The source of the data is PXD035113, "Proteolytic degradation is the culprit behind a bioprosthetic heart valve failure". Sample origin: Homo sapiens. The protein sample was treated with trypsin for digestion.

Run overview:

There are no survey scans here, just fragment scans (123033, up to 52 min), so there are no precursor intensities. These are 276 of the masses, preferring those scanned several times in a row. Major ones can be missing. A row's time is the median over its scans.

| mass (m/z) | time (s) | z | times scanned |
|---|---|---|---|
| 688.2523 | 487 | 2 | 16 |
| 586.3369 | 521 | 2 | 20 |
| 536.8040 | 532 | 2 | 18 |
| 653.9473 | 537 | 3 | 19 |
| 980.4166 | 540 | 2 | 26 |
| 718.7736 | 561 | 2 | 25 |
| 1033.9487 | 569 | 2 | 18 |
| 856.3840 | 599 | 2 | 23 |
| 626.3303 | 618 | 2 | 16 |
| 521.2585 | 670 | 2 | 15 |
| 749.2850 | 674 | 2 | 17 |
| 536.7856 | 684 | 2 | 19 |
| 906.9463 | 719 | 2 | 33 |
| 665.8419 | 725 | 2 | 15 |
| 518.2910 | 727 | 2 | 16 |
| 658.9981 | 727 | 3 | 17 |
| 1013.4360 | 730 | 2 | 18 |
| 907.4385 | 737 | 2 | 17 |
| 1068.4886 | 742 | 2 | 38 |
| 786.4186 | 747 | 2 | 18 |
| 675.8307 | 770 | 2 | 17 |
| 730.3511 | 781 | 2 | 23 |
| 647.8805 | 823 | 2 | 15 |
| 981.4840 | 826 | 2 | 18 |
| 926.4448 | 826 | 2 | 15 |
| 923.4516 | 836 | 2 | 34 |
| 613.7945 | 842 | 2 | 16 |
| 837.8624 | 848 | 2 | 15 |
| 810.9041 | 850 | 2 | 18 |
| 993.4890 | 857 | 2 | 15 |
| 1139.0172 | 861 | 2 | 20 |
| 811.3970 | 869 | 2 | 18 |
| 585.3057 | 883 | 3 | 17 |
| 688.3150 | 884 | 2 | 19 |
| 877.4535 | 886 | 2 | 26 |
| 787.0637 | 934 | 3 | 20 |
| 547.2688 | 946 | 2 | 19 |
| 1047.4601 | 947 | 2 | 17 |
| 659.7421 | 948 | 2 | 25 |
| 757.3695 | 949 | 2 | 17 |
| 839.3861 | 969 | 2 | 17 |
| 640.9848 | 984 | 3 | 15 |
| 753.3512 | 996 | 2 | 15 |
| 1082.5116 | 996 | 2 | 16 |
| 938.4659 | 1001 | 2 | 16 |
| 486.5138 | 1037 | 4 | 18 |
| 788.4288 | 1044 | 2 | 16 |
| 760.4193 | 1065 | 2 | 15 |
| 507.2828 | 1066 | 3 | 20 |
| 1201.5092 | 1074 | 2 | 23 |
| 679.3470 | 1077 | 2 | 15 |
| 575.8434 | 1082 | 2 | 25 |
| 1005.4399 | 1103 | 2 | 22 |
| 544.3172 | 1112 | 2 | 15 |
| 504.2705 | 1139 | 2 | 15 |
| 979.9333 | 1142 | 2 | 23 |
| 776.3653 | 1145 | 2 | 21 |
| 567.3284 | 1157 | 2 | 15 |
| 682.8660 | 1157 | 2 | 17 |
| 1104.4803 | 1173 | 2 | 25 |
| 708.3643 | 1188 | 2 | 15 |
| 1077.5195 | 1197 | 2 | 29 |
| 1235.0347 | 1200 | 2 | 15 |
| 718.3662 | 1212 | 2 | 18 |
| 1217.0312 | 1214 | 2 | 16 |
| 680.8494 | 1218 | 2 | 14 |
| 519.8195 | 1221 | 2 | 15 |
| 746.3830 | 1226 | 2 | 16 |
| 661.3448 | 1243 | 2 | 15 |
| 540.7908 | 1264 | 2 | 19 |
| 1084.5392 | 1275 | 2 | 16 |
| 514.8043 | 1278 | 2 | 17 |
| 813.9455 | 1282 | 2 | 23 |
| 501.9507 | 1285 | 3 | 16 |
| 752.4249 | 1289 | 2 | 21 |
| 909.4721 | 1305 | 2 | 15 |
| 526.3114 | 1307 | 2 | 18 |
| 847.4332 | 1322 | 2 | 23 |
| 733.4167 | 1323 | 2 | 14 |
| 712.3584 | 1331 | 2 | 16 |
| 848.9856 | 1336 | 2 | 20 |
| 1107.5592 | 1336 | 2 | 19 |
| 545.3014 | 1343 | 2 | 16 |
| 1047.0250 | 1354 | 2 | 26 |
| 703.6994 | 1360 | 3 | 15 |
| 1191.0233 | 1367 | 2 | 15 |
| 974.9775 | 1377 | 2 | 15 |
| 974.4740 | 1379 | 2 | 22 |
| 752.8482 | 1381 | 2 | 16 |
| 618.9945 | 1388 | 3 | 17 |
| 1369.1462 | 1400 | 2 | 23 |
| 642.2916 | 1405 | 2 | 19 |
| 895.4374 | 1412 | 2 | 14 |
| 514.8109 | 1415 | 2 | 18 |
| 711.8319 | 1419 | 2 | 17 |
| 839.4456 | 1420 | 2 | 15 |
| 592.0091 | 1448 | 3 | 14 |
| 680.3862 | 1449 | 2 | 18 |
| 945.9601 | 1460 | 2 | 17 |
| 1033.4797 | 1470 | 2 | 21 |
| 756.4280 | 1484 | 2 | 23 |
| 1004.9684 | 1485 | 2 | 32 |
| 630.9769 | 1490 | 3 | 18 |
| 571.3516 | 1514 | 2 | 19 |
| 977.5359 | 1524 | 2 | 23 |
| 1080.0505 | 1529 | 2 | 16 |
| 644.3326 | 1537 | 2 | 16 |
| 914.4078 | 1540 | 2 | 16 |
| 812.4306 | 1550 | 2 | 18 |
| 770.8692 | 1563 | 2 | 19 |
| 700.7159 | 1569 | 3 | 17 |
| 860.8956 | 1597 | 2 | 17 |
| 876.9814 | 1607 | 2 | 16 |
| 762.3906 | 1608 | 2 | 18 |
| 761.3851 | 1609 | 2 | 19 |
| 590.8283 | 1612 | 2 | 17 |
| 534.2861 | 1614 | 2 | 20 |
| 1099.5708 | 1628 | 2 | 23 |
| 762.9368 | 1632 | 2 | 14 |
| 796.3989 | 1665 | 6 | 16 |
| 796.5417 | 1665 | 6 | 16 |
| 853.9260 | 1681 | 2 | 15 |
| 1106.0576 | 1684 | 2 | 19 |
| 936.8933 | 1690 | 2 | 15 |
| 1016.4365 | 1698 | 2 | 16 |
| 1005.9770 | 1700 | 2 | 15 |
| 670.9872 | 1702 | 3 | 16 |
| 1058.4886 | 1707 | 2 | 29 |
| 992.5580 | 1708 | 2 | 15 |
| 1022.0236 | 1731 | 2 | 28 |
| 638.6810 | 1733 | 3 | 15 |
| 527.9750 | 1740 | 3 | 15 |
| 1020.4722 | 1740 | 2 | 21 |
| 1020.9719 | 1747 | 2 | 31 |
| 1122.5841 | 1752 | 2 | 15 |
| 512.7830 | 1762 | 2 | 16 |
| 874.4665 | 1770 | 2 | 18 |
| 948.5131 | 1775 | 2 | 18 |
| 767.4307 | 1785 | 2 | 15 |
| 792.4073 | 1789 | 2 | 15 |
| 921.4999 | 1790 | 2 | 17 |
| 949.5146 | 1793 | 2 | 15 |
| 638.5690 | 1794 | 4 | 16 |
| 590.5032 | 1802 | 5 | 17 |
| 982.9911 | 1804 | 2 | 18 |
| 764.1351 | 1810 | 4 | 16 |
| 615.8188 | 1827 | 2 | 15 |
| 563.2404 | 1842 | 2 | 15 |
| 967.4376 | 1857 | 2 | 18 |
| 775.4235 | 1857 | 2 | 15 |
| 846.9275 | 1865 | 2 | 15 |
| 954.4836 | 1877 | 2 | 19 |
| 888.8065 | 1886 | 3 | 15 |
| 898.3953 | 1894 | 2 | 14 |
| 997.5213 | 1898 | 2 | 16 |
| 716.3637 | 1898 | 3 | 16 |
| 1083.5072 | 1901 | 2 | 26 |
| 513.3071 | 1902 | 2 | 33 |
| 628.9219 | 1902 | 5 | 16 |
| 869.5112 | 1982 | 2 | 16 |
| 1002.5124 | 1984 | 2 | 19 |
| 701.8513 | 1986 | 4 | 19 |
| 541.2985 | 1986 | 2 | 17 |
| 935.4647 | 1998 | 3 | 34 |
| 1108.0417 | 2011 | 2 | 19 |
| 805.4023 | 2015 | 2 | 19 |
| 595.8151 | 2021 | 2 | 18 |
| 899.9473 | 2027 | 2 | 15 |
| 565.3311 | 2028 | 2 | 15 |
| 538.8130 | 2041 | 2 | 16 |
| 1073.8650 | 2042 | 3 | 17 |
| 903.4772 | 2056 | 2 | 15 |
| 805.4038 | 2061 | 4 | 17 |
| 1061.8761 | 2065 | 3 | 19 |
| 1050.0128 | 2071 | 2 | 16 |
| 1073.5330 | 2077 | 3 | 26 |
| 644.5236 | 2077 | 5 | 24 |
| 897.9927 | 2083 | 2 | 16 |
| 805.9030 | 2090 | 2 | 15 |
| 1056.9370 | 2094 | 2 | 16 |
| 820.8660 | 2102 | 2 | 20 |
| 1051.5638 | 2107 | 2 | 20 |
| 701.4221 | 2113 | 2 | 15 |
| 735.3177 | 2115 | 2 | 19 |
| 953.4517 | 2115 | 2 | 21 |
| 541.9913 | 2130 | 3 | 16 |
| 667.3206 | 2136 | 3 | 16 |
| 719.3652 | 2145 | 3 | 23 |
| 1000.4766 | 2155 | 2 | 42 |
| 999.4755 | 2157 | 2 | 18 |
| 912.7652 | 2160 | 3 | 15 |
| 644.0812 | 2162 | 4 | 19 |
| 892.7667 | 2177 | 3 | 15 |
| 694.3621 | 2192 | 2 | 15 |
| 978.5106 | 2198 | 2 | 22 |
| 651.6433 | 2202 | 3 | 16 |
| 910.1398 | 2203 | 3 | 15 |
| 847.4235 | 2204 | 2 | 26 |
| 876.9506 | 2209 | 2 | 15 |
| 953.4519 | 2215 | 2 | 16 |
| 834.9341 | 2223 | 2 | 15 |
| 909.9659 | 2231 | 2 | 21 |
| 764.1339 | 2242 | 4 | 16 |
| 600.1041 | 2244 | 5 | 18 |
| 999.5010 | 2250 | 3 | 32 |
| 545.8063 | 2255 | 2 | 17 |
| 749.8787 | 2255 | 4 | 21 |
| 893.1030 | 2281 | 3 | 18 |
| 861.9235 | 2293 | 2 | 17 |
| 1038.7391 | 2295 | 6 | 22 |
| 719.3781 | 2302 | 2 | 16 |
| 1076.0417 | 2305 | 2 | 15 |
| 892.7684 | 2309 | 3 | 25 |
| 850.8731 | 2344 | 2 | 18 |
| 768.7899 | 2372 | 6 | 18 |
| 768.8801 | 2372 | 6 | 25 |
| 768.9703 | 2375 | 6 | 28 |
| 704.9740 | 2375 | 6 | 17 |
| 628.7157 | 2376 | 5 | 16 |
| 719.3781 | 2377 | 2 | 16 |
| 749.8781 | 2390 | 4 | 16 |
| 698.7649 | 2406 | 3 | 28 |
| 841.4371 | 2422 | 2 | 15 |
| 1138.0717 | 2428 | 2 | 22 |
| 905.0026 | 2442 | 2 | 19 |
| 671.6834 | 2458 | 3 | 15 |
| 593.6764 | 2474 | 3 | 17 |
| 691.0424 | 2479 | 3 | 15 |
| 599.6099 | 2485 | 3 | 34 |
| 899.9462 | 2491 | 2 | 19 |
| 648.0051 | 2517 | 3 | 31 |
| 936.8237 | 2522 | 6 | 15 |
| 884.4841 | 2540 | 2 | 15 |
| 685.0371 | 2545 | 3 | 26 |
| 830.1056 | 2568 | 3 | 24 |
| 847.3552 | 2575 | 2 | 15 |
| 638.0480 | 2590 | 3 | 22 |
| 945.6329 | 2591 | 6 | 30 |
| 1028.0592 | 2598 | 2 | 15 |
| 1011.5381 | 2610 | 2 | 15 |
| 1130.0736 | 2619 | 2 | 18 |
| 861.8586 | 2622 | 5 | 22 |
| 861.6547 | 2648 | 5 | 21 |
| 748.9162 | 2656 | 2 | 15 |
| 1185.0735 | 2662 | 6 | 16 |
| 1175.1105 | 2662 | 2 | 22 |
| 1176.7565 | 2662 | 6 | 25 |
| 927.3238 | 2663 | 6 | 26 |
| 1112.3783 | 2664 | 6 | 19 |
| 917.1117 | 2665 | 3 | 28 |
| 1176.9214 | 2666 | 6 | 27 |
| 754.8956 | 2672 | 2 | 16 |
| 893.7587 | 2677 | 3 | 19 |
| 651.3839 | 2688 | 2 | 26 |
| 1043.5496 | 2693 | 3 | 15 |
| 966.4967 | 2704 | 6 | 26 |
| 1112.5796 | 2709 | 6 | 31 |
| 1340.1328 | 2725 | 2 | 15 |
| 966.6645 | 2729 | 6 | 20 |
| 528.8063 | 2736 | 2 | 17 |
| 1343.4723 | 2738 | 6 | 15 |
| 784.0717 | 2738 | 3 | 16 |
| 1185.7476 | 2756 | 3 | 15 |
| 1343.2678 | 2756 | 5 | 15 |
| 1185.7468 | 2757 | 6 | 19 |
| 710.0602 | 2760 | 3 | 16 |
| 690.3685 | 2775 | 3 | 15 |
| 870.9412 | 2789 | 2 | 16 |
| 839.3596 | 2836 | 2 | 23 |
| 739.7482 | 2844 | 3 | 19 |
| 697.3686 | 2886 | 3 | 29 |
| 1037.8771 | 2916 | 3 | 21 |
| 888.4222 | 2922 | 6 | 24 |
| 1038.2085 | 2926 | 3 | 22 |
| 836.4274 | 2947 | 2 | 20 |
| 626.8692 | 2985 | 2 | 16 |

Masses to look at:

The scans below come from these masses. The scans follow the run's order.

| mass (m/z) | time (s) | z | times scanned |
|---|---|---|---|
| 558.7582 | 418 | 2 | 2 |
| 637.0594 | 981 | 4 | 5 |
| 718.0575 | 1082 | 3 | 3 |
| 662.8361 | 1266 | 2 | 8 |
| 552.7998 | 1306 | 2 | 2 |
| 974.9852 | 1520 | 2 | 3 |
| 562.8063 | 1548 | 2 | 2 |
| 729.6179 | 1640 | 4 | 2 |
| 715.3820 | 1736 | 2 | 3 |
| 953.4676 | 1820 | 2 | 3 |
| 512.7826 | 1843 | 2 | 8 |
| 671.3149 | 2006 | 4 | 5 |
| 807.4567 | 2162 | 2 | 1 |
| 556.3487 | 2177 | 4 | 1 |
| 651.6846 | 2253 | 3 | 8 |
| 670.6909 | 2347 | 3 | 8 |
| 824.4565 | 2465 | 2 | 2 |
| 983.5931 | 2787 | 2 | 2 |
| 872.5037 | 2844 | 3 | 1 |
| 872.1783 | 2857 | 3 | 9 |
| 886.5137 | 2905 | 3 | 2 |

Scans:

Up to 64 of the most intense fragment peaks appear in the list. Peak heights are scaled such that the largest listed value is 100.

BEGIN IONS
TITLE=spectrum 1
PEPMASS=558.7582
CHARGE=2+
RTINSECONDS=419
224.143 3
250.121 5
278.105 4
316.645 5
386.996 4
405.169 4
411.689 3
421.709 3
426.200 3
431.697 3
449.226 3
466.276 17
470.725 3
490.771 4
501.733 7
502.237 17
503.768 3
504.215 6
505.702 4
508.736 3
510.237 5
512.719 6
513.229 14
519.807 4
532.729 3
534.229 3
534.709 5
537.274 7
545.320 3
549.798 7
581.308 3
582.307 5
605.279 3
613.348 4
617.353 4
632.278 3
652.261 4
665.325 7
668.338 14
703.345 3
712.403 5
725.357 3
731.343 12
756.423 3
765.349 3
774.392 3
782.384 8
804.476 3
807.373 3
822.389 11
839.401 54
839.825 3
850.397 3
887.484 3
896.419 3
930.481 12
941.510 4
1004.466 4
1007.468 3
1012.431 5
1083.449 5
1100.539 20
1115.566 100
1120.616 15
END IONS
Peptide candidates: no reliable match

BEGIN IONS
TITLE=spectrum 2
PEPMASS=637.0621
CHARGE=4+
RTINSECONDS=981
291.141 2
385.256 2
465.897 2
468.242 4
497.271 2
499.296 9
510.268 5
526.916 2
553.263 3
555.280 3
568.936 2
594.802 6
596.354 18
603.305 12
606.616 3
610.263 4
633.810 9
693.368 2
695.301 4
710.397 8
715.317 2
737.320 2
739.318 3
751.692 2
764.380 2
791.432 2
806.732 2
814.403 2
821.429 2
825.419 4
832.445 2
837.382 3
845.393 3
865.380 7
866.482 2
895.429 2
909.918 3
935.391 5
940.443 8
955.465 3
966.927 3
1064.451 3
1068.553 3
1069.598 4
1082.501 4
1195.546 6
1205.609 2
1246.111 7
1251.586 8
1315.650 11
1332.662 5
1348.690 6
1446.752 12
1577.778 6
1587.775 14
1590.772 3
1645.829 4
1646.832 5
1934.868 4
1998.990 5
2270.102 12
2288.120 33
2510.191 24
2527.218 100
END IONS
Peptide candidates: none found

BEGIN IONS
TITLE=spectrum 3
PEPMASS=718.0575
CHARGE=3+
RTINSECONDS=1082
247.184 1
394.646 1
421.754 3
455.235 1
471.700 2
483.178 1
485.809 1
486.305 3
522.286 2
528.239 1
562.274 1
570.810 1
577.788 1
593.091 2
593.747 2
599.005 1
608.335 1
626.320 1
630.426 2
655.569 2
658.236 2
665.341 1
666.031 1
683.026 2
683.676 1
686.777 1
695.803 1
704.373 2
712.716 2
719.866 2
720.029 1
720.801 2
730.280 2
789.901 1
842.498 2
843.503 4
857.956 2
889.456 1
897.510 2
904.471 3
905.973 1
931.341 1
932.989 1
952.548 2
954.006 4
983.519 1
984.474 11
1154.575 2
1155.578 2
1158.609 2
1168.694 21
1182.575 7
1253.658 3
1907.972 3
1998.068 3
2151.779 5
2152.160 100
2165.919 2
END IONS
Peptide candidates:
  [Carbamidomethyl]-VSDIRPGSDPTKPDATLVVK | 25%
  VSD[Carbamidomethyl]IRPGSDPTKPDATLVVK | 10%
  something unlisted | 65%
The site of the modification is ambiguous.
Explained peaks, taking the likeliest candidate:
y(6) 630.426
y(8) 842.498
y(8)++ 421.754
y(9)++ 485.809
y(11) 1168.694
y(17)++ 897.510
y(19)+++ 666.031
b(9) 984.474
b(11) 1182.575
b(13)++ 704.373
b(17)++ 904.471
b(18)++ 954.006
p 2152.160

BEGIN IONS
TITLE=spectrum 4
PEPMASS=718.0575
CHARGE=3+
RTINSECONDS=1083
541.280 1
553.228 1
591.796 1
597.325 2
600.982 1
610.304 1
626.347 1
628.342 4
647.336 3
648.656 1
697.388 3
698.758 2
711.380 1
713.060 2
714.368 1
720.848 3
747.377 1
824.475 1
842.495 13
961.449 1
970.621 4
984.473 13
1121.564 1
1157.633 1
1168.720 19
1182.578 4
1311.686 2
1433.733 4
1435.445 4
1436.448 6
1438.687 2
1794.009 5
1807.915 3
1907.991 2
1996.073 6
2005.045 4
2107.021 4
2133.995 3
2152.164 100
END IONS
Peptide candidates:
  [Carbamidomethyl]-VSDIRPGSDPTKPDATLVVK | 35%
  something unlisted | 65%
Explained peaks:
y(8) 842.495
y(17) 1794.009
y(19) 1996.073
b(5) 628.342
b(9) 984.473
b(11) 1182.578
b(11)++ 591.796
b(17) 1807.915
p 2152.164
internal-PDATLV 597.325

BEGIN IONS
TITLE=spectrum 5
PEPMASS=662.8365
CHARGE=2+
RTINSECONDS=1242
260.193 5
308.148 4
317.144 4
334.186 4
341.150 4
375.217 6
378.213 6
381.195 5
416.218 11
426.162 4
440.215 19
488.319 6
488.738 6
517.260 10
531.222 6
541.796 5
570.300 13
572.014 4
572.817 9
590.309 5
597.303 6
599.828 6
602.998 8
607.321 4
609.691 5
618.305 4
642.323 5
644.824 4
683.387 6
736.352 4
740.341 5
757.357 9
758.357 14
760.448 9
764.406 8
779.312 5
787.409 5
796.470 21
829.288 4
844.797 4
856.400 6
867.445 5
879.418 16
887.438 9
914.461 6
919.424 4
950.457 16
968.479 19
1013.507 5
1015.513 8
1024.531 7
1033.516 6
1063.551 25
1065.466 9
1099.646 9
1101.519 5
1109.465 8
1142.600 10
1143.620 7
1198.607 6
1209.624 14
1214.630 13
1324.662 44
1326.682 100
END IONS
Peptide candidates:
  DQLTCNKFDLK | 90%
Explained peaks:
y(2) 260.193
y(3) 375.217
y(7) 867.445
y(8) 968.479
y(10) 1209.624
b(8) 950.457
b(9) 1065.466
y(9)-H2O 1063.551
b(4)-H2O 440.215

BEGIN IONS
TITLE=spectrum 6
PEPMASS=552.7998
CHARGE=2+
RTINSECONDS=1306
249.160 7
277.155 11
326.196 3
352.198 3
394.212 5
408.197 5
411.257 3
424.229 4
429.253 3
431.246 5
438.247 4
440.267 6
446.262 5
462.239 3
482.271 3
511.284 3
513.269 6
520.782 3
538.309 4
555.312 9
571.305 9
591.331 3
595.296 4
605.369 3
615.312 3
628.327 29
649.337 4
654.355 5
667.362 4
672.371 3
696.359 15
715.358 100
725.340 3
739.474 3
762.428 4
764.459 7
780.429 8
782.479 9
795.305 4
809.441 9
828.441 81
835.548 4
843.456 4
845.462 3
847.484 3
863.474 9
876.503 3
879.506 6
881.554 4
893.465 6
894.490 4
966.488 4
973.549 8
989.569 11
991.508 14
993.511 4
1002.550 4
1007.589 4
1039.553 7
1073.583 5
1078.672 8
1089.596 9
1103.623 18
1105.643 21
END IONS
Peptide candidates:
  IYISGMAPRP | 99%
Explained peaks:
y(4) 440.267
y(5) 571.305
y(6) 628.327
y(7) 715.358
y(8) 828.441
y(9) 991.508
b(2) 277.155
y(3)-NH3 352.198
a(2) 249.160

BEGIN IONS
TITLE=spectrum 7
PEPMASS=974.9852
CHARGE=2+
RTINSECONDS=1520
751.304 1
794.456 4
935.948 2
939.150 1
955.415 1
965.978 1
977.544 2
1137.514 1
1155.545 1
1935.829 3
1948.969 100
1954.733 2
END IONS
Peptide candidates:
  SDHDNSLSVSIPQPSPLR | 60%
  something unlisted | 40%
Explained peaks:
y(7) 794.456
b(9) 955.415
b(11) 1155.545
y(9)-NH3 977.544
b(7)-H2O 751.304
b(11)-H2O 1137.514
p-H2O++ 965.978
p 1948.969

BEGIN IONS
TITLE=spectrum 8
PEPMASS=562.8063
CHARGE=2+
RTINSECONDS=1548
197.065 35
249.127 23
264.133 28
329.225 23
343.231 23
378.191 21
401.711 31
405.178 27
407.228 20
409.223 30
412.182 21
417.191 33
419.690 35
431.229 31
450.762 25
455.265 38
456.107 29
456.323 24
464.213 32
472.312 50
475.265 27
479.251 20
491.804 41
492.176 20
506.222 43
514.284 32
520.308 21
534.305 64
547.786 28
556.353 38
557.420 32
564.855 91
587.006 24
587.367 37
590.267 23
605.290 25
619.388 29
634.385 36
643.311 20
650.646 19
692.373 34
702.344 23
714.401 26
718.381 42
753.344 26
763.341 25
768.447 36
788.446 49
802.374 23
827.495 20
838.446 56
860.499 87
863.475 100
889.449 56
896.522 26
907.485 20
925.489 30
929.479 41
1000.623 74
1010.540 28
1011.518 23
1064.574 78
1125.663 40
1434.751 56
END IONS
Peptide candidates:
  LSSW[Dioxidation]VLLM[Oxidation]K | 30%
  something unlisted | 70%
Explained peaks:
y(3) 407.228
y(4) 520.308
y(5) 619.388
y(8) 1011.518
b(4) 506.222
b(5) 605.290
b(6) 718.381
y(3)-CH4SO 343.231

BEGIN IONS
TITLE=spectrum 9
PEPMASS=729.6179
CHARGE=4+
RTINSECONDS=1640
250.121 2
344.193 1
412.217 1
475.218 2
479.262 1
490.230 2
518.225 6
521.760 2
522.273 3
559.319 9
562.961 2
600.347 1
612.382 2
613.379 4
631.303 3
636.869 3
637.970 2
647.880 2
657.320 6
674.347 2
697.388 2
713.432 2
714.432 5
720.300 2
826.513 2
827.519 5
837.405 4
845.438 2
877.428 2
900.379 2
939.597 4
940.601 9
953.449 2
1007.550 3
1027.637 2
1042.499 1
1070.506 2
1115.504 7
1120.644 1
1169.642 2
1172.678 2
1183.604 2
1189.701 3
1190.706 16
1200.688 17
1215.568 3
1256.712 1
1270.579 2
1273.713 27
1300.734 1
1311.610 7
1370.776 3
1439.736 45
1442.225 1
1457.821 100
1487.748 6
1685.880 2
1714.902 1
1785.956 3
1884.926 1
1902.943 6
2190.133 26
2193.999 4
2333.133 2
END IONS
Peptide candidates:
  EKEPVLTSEDYGKDLVASEGLFHSHK | 45%
  something unlisted | 55%
Explained peaks:
y(13) 1439.736
y(17) 1902.943
y(21) 2333.133
y(17)-H2O 1884.926

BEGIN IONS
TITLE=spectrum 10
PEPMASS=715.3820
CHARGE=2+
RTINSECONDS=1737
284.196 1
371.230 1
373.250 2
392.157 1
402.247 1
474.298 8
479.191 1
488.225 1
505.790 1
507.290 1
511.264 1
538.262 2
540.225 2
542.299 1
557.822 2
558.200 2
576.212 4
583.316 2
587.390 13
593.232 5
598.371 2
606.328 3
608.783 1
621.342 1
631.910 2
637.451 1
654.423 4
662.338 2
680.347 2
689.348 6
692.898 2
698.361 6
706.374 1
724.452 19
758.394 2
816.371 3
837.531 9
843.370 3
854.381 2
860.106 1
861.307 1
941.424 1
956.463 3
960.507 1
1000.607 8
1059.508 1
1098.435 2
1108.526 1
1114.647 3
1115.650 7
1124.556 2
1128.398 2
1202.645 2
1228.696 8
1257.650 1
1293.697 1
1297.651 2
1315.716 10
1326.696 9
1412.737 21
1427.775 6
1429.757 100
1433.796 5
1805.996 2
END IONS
Peptide candidates:
  NSNNYLHLSVLR | 99%
Explained peaks:
y(4) 474.298
y(5) 587.390
y(6) 724.452
y(7) 837.531
y(8) 1000.607
y(9) 1114.647
y(9)++ 557.822
y(10) 1228.696
y(11) 1315.716
b(5) 593.232
b(7) 843.370
b(8) 956.463
y(10)-NH3++ 606.328
b(5)-NH3 576.212
b(10)-H2O 1124.556
p-H2O++ 706.374
p 1429.757
internal-NNY 392.157
internal-SNNY 479.191

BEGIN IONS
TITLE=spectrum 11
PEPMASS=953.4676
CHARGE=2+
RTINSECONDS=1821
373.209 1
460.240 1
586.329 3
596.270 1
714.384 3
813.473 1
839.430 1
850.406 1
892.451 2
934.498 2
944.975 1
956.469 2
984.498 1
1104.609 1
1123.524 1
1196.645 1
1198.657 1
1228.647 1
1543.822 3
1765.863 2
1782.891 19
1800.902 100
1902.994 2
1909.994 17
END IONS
Peptide candidates:
  EQLQDM[Carbamidomethyl]GLVDLFSPEK | 20%
  [Carbamidomethyl]-EQLQDMGLVDLFSPEK | 10%
  EQLQDMGLVD[Carbamidomethyl]LFSPEK | 10%
  something unlisted | 60%
The site of the modification is ambiguous.
Explained peaks, taking the likeliest candidate:
y(3) 373.209
y(4) 460.240
y(8) 934.498
y(10) 1104.609
b(5)-H2O 596.270

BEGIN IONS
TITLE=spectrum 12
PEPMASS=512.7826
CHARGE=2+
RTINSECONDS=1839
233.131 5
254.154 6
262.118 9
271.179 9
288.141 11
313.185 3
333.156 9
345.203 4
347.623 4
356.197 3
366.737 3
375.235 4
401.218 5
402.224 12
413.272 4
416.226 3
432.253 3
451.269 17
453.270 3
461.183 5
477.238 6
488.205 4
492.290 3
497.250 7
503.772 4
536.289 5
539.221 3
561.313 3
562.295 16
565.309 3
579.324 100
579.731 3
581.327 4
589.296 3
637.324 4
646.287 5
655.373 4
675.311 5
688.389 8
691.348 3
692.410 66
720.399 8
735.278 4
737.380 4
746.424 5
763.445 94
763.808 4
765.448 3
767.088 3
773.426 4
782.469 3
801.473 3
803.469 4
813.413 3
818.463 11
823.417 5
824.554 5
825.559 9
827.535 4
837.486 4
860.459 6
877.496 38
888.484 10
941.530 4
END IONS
Peptide candidates:
  FNALQYLR | 99%
Explained peaks:
y(3) 451.269
y(4) 579.324
y(5) 692.410
y(6) 763.445
y(7) 877.496
b(2) 262.118
b(3) 333.156
y(2)-NH3 271.179
y(4)-H2O 561.313
y(4)-NH3 562.295
y(6)-NH3 746.424
y(7)-NH3 860.459
p-H2O++ 503.772
internal-ALQ 313.185

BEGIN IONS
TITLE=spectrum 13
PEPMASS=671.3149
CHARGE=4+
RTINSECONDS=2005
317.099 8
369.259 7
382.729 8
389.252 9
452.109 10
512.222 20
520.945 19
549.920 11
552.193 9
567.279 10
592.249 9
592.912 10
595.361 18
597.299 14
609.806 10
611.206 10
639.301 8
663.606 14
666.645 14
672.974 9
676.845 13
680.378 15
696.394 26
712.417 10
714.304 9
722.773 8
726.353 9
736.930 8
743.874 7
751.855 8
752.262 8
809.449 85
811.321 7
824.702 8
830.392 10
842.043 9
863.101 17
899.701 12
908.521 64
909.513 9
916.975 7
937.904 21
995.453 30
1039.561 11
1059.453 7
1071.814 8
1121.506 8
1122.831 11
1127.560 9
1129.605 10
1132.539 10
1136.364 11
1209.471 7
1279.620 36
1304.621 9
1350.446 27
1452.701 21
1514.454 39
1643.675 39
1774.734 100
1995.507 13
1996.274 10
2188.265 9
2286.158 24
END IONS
Peptide candidates:
  LVRPEVDVM[Dioxidation]C[Carbamidomethyl]TAFHDNEETFLK | 25%
  something unlisted | 75%
Explained peaks:
y(8) 995.453
y(9) 1132.539
y(10) 1279.620
y(12)++ 726.353
y(14) 1774.734
y(14)+++ 592.249
y(16)+++ 663.606
b(3) 369.259
b(5) 595.361
b(7) 809.449
b(8) 908.521
y(3)-H2O 389.252

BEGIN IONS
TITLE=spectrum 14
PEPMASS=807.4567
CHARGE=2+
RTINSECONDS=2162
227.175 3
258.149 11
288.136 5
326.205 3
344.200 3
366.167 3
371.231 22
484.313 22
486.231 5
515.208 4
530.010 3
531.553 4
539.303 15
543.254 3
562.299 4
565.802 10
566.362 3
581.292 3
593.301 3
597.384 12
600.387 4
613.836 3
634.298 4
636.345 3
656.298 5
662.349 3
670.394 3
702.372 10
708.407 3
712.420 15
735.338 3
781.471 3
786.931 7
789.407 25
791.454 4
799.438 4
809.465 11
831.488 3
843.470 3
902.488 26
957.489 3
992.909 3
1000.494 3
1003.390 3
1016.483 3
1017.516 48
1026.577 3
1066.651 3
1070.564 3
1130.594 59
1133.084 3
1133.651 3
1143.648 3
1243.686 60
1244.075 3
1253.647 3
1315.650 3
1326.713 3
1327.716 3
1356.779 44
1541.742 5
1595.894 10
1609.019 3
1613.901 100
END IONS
Peptide candidates:
  [Carbamidomethyl]-SLILLDLSYNHLR | 60%
  something unlisted | 40%
Explained peaks:
y(4) 539.303
y(5) 702.372
y(6) 789.407
y(7) 902.488
y(8) 1017.516
y(9) 1130.594
y(9)++ 565.802
y(10) 1243.686
y(11) 1356.779
b(2) 258.149
b(3) 371.231
b(4) 484.313
b(6) 712.420
b(11) 1326.713
y(8)-NH3 1000.494
y(10)-NH3++ 613.836
p 1613.901
internal-LI 227.175
b(11) M+1 1327.716

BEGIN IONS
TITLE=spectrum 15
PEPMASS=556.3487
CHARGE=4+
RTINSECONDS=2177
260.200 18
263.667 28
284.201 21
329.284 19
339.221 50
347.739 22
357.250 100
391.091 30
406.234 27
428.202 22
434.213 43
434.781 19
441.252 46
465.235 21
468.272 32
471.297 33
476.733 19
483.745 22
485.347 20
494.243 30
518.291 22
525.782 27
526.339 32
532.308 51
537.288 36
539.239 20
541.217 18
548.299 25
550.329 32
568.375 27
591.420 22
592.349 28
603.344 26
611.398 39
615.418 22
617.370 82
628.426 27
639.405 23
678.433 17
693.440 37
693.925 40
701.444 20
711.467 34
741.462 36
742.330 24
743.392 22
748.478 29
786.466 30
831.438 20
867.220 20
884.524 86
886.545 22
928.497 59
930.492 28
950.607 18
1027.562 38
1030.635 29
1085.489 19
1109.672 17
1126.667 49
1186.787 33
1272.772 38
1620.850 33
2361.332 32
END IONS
Peptide candidates:
  KLNLVATPLFLKPGIPYPIK | 90%
Explained peaks:
y(2) 260.200
y(3) 357.250
y(5) 617.370
y(8) 884.524
y(11) 1272.772
y(12)++ 693.440
b(5) 568.375
b(9) 950.607
p+++ 741.462
internal-PLFL 471.297

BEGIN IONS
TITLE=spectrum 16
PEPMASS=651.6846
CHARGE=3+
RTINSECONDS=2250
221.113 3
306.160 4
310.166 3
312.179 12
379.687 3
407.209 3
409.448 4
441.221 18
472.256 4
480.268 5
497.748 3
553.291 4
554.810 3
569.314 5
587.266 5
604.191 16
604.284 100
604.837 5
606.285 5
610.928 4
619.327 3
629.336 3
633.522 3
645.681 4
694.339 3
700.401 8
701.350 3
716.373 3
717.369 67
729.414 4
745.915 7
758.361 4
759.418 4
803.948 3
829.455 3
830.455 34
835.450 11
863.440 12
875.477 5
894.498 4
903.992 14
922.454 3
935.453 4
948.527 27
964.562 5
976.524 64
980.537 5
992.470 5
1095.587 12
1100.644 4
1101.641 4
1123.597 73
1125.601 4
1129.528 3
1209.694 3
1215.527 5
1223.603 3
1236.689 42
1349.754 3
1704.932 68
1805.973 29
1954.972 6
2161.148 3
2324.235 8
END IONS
Peptide candidates:
  FTVDRPFLFLIYEHR | 99%
Explained peaks:
y(2) 312.179
y(3) 441.221
y(3)++ 221.113
y(4) 604.284
y(5) 717.369
y(6) 830.455
y(11)++ 745.915
y(13) 1704.932
y(14) 1805.973
b(5) 619.327
b(5)++ 310.166
b(6) 716.373
b(7) 863.440
b(8) 976.524
b(9) 1123.597
b(10) 1236.689
b(11) 1349.754
y(4)-NH3 587.266
y(6)-NH3++ 407.209
y(7)-H2O++ 480.268
y(14)-H2O++ 894.498
b(9)-H2O++ 553.291
a(7) 835.450
a(8) 948.527
p-H2O+++ 645.681
internal-TVDR 472.256

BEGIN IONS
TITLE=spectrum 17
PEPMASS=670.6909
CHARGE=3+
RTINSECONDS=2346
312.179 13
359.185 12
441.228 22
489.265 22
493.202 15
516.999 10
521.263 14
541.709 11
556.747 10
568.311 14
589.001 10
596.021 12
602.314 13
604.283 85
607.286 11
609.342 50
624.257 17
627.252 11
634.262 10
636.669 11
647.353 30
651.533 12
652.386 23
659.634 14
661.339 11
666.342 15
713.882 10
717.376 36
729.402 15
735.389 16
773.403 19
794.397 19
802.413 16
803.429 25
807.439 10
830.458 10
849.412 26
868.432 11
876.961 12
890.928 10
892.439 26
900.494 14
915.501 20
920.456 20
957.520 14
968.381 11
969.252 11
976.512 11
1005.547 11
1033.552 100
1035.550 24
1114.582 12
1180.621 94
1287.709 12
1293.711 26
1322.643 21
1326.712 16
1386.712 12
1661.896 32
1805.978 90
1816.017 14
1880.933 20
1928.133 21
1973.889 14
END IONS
Against scan 16, the neutral mass is about 57.02 Da heavier. Recurring here: scan 16's y(2), y(3), y(4), y(5), y(6) and y(14). Shifted by that mass: scan 16's b(6) to 773.403, b(7) to 920.456, b(8) to 1033.552, b(9) to 1180.621, b(10) to 1293.711.
Peptide candidates:
  [Carbamidomethyl]-FTVDRPFLFLIYEHR | 70%
  something unlisted | 30%
Explained peaks:
y(2) 312.179
y(3) 441.228
y(4) 604.283
y(5) 717.376
y(5)++ 359.185
y(6) 830.458
y(7)++ 489.265
y(12)++ 803.429
y(14) 1805.978
b(6) 773.403
b(7) 920.456
b(8) 1033.552
b(9) 1180.621
b(10) 1293.711
b(10)++ 647.353

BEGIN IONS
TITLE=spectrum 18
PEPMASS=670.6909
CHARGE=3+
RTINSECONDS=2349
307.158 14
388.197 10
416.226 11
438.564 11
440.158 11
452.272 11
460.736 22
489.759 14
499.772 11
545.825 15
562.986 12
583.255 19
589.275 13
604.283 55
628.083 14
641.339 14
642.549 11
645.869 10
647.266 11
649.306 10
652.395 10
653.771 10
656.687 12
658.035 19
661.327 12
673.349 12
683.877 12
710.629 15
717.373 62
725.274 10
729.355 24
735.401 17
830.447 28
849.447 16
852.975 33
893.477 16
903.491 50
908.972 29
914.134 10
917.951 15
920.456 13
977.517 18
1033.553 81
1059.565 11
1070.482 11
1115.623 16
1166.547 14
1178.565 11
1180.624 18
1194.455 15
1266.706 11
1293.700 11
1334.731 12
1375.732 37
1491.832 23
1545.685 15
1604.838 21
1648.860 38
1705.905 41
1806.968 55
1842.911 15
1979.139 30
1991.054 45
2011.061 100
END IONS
Compared with scan 16, this peptide measures about 57.02 Da heavier. Shared peaks include scan 16's y(4), y(5) and y(6). Shifted by that mass: that scan's b(7) to 920.456, b(8) to 1033.553, b(9) to 1180.624, b(10) to 1293.700.
Peptide candidates:
  [Carbamidomethyl]-FTVDRPFLFLIYEHR | 80%
  something unlisted | 20%
Explained peaks:
y(4) 604.283
y(5) 717.373
y(6) 830.447
y(7) 977.517
y(10) 1334.731
y(13)++ 852.975
y(14)++ 903.491
b(7) 920.456
b(7)++ 460.736
b(8) 1033.553
b(9) 1180.624
b(10) 1293.700

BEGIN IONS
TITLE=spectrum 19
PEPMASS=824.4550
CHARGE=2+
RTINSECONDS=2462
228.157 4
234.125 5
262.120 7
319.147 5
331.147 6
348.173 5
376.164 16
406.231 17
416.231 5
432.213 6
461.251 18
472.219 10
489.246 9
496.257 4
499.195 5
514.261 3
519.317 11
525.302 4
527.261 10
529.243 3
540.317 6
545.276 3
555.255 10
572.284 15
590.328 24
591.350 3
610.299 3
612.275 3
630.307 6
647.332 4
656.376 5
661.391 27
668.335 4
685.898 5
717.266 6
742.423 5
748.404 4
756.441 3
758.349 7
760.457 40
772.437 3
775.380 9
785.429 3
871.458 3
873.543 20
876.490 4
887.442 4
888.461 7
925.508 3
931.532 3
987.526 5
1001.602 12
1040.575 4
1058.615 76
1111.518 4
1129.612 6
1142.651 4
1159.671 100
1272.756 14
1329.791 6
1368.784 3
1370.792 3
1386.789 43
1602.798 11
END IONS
Peptide candidates:
  [Carbamidomethyl]-GFGGLTGQIVAALSTAK | 60%
  something unlisted | 40%
Explained peaks:
y(4) 406.231
y(5) 519.317
y(7) 661.391
y(8) 760.457
y(9) 873.543
y(10) 1001.602
y(11) 1058.615
y(12) 1159.671
y(13) 1272.756
y(14) 1329.791
y(15) 1386.789
b(2) 262.120
b(4) 376.164
b(5) 489.246
b(8) 775.380
b(9) 888.461
b(10) 987.526
b(12) 1129.612
y(12)-NH3 1142.651
y(15)-H2O 1368.784
b(6)-H2O 572.284
b(8)-NH3 758.349
a(2) 234.125
a(5) 461.251

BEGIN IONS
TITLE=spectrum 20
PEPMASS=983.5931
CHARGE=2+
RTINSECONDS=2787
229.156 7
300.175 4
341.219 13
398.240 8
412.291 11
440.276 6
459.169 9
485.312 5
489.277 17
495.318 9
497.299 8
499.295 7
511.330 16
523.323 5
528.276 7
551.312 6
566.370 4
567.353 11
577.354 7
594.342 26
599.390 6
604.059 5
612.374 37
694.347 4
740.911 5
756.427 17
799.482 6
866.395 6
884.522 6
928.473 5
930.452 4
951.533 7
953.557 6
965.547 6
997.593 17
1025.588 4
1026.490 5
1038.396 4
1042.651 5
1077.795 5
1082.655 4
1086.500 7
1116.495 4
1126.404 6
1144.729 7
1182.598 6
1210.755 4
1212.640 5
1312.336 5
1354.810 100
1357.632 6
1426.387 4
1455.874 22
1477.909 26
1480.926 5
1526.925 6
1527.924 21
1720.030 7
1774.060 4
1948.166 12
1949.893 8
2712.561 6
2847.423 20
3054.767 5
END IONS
Peptide candidates:
  LNLVATPLFLKPGIPYPI | 99%
Explained peaks:
y(2) 229.156
y(4) 489.277
y(7) 756.427
y(8) 884.522
y(9) 997.593
y(12) 1354.810
y(13) 1455.874
y(14) 1526.925
b(3) 341.219
b(5) 511.330
b(6) 612.374
b(10) 1082.655
b(11) 1210.755
b(14) 1477.909
b(16)-H2O 1720.030
internal-NLVA 398.240
internal-PLFLK 599.390

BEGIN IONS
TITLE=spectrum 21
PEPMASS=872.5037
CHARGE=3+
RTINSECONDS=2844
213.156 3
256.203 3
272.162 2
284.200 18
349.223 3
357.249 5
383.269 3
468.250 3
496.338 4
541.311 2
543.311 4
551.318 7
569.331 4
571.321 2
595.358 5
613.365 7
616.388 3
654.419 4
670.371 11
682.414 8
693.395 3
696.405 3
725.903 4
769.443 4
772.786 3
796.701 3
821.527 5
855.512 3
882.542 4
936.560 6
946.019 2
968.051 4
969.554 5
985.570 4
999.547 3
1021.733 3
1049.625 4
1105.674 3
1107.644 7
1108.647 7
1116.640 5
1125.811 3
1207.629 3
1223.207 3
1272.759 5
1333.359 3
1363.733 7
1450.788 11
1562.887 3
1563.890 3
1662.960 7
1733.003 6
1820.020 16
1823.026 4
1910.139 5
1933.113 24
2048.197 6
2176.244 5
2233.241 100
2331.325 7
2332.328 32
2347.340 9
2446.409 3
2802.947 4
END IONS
Peptide candidates:
  GLLVGEILSAVLSQEGIN[Deamidated]ILTHLPK | 95%
Explained peaks:
y(3) 357.249
y(5) 595.358
y(7) 821.527
y(8) 936.560
y(9) 1049.625
y(12) 1363.733
y(13) 1450.788
y(13)++ 725.903
y(14) 1563.890
y(15) 1662.960
y(20) 2176.244
y(21) 2233.241
y(22) 2332.328
y(23)++ 1223.207
b(3) 284.200
b(4) 383.269
b(6) 569.331
b(7) 682.414
b(9) 882.542
b(6)-H2O 551.318
a(3) 256.203
a(7) 654.419
internal-LSA 272.162

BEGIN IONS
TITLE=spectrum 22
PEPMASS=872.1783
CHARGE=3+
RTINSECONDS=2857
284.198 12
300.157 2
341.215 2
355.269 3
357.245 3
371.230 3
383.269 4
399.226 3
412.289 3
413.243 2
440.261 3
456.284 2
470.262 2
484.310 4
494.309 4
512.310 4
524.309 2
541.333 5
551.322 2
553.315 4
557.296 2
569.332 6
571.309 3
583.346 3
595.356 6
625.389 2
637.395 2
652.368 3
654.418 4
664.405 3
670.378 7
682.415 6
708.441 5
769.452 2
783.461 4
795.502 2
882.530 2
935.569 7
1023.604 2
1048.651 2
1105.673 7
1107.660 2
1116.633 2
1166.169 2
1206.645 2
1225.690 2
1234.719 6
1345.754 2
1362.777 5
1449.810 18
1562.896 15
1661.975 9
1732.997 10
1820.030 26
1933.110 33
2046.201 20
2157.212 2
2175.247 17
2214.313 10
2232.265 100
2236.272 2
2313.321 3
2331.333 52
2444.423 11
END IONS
Compared with scan 21, this peptide measures about 0.98 Da lighter. Recurring here: scan 21's b(3), b(4), b(6), b(7), b(9) and y(5). Shifted by that mass: that scan's y(8) to 935.569, y(9) to 1048.651, y(12) to 1362.777, y(13) to 1449.810, y(14) to 1562.896.
Peptide candidates:
  GLLVGEILSAVLSQEGINILTHLPK | 99%
Explained peaks:
y(4) 494.309
y(5) 595.356
y(6) 708.441
y(8) 935.569
y(9) 1048.651
y(10) 1105.673
y(11) 1234.719
y(12) 1362.777
y(13) 1449.810
y(14) 1562.896
y(15) 1661.975
y(16) 1732.997
y(17) 1820.030
y(18) 1933.110
y(19) 2046.201
y(19)++ 1023.604
y(20) 2175.247
y(21) 2232.265
y(21)++ 1116.633
y(22) 2331.333
y(22)++ 1166.169
y(23) 2444.423
b(3) 284.198
b(4) 383.269
b(6) 569.332
b(7) 682.415
b(8) 795.502
b(9) 882.530
y(12)-NH3 1345.754
y(20)-H2O 2157.212
y(22)-H2O 2313.321
b(6)-H2O 551.322
b(7)-H2O 664.405
a(4) 355.269
a(6) 541.333
a(7) 654.418
internal-GEI 300.157
internal-LSAV 371.230
internal-LVGE 399.226
internal-GEIL 413.243

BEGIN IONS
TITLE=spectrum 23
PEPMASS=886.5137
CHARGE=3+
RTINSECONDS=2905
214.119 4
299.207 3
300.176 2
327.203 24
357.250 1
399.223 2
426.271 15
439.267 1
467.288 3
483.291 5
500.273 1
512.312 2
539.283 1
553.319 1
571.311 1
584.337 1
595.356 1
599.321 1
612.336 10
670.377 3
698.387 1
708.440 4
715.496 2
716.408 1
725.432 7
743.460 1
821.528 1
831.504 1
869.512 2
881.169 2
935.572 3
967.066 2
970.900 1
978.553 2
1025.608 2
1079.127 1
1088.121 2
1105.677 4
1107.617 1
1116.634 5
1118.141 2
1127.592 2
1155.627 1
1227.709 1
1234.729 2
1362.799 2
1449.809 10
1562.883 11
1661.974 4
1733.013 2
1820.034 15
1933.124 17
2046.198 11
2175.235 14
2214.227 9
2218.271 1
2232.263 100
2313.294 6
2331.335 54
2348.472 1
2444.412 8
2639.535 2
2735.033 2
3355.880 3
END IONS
Compared with scan 22, this peptide measures about 43.01 Da heavier. Shared peaks include that scan's y(17), y(18), y(19), y(20), y(21), y(21)++, y(22) and y(23). Moved by the same mass: that scan's b(3) to 327.203, b(4) to 426.271, b(6) to 612.336.
Peptide candidates:
  [Carbamyl]-GLLVGEILSAVLSQEGINILTHLPK | 90%
Explained peaks:
y(3) 357.250
y(5) 595.356
y(6) 708.440
y(7) 821.528
y(8) 935.572
y(10) 1105.677
y(11) 1234.729
y(13) 1449.809
y(14) 1562.883
y(15) 1661.974
y(16) 1733.013
y(17) 1820.034
y(18) 1933.124
y(18)++ 967.066
y(19) 2046.198
y(20) 2175.235
y(20)++ 1088.121
y(21) 2232.263
y(21)++ 1116.634
y(22) 2331.335
y(23) 2444.412
b(2) 214.119
b(3) 327.203
b(4) 426.271
b(5) 483.291
b(6) 612.336
y(13)-H2O++ 716.408
y(20)-H2O++ 1079.127
y(21)-H2O 2214.227
y(21)-H2O++ 1107.617
y(22)-H2O 2313.294
b(10)-H2O 978.553
a(3) 299.207
a(6) 584.337
internal-LVGE 399.223

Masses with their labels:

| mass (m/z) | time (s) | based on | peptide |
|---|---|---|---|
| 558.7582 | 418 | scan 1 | unknown |
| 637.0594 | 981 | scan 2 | unknown |
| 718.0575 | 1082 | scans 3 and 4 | [Carbamidomethyl]-VSDIRPGSDPTKPDATLVVK (only a guess) |
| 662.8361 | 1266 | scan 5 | DQLTCNKFDLK |
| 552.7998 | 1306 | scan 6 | IYISGMAPRP |
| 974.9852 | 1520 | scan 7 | SDHDNSLSVSIPQPSPLR (uncertain) |
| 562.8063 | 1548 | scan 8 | LSSW[Dioxidation]VLLM[Oxidation]K (only a guess) |
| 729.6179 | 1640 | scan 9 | EKEPVLTSEDYGKDLVASEGLFHSHK (only a guess) |
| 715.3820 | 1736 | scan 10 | NSNNYLHLSVLR |
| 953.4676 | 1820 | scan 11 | EQLQDM[Carbamidomethyl]GLVDLFSPEK (only a guess) |
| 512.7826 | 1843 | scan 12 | FNALQYLR |
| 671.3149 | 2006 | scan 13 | LVRPEVDVM[Dioxidation]C[Carbamidomethyl]TAFHDNEETFLK (only a guess) |
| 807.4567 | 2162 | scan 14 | [Carbamidomethyl]-SLILLDLSYNHLR (uncertain) |
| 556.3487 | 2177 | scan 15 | KLNLVATPLFLKPGIPYPIK |
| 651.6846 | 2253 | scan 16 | FTVDRPFLFLIYEHR |
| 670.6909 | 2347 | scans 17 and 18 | [Carbamidomethyl]-FTVDRPFLFLIYEHR (uncertain) |
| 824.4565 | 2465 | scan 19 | [Carbamidomethyl]-GFGGLTGQIVAALSTAK (uncertain) |
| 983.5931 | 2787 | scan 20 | LNLVATPLFLKPGIPYPI |
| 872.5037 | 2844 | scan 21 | GLLVGEILSAVLSQEGIN[Deamidated]ILTHLPK |
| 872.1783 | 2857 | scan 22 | GLLVGEILSAVLSQEGINILTHLPK |
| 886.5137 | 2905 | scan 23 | [Carbamyl]-GLLVGEILSAVLSQEGINILTHLPK |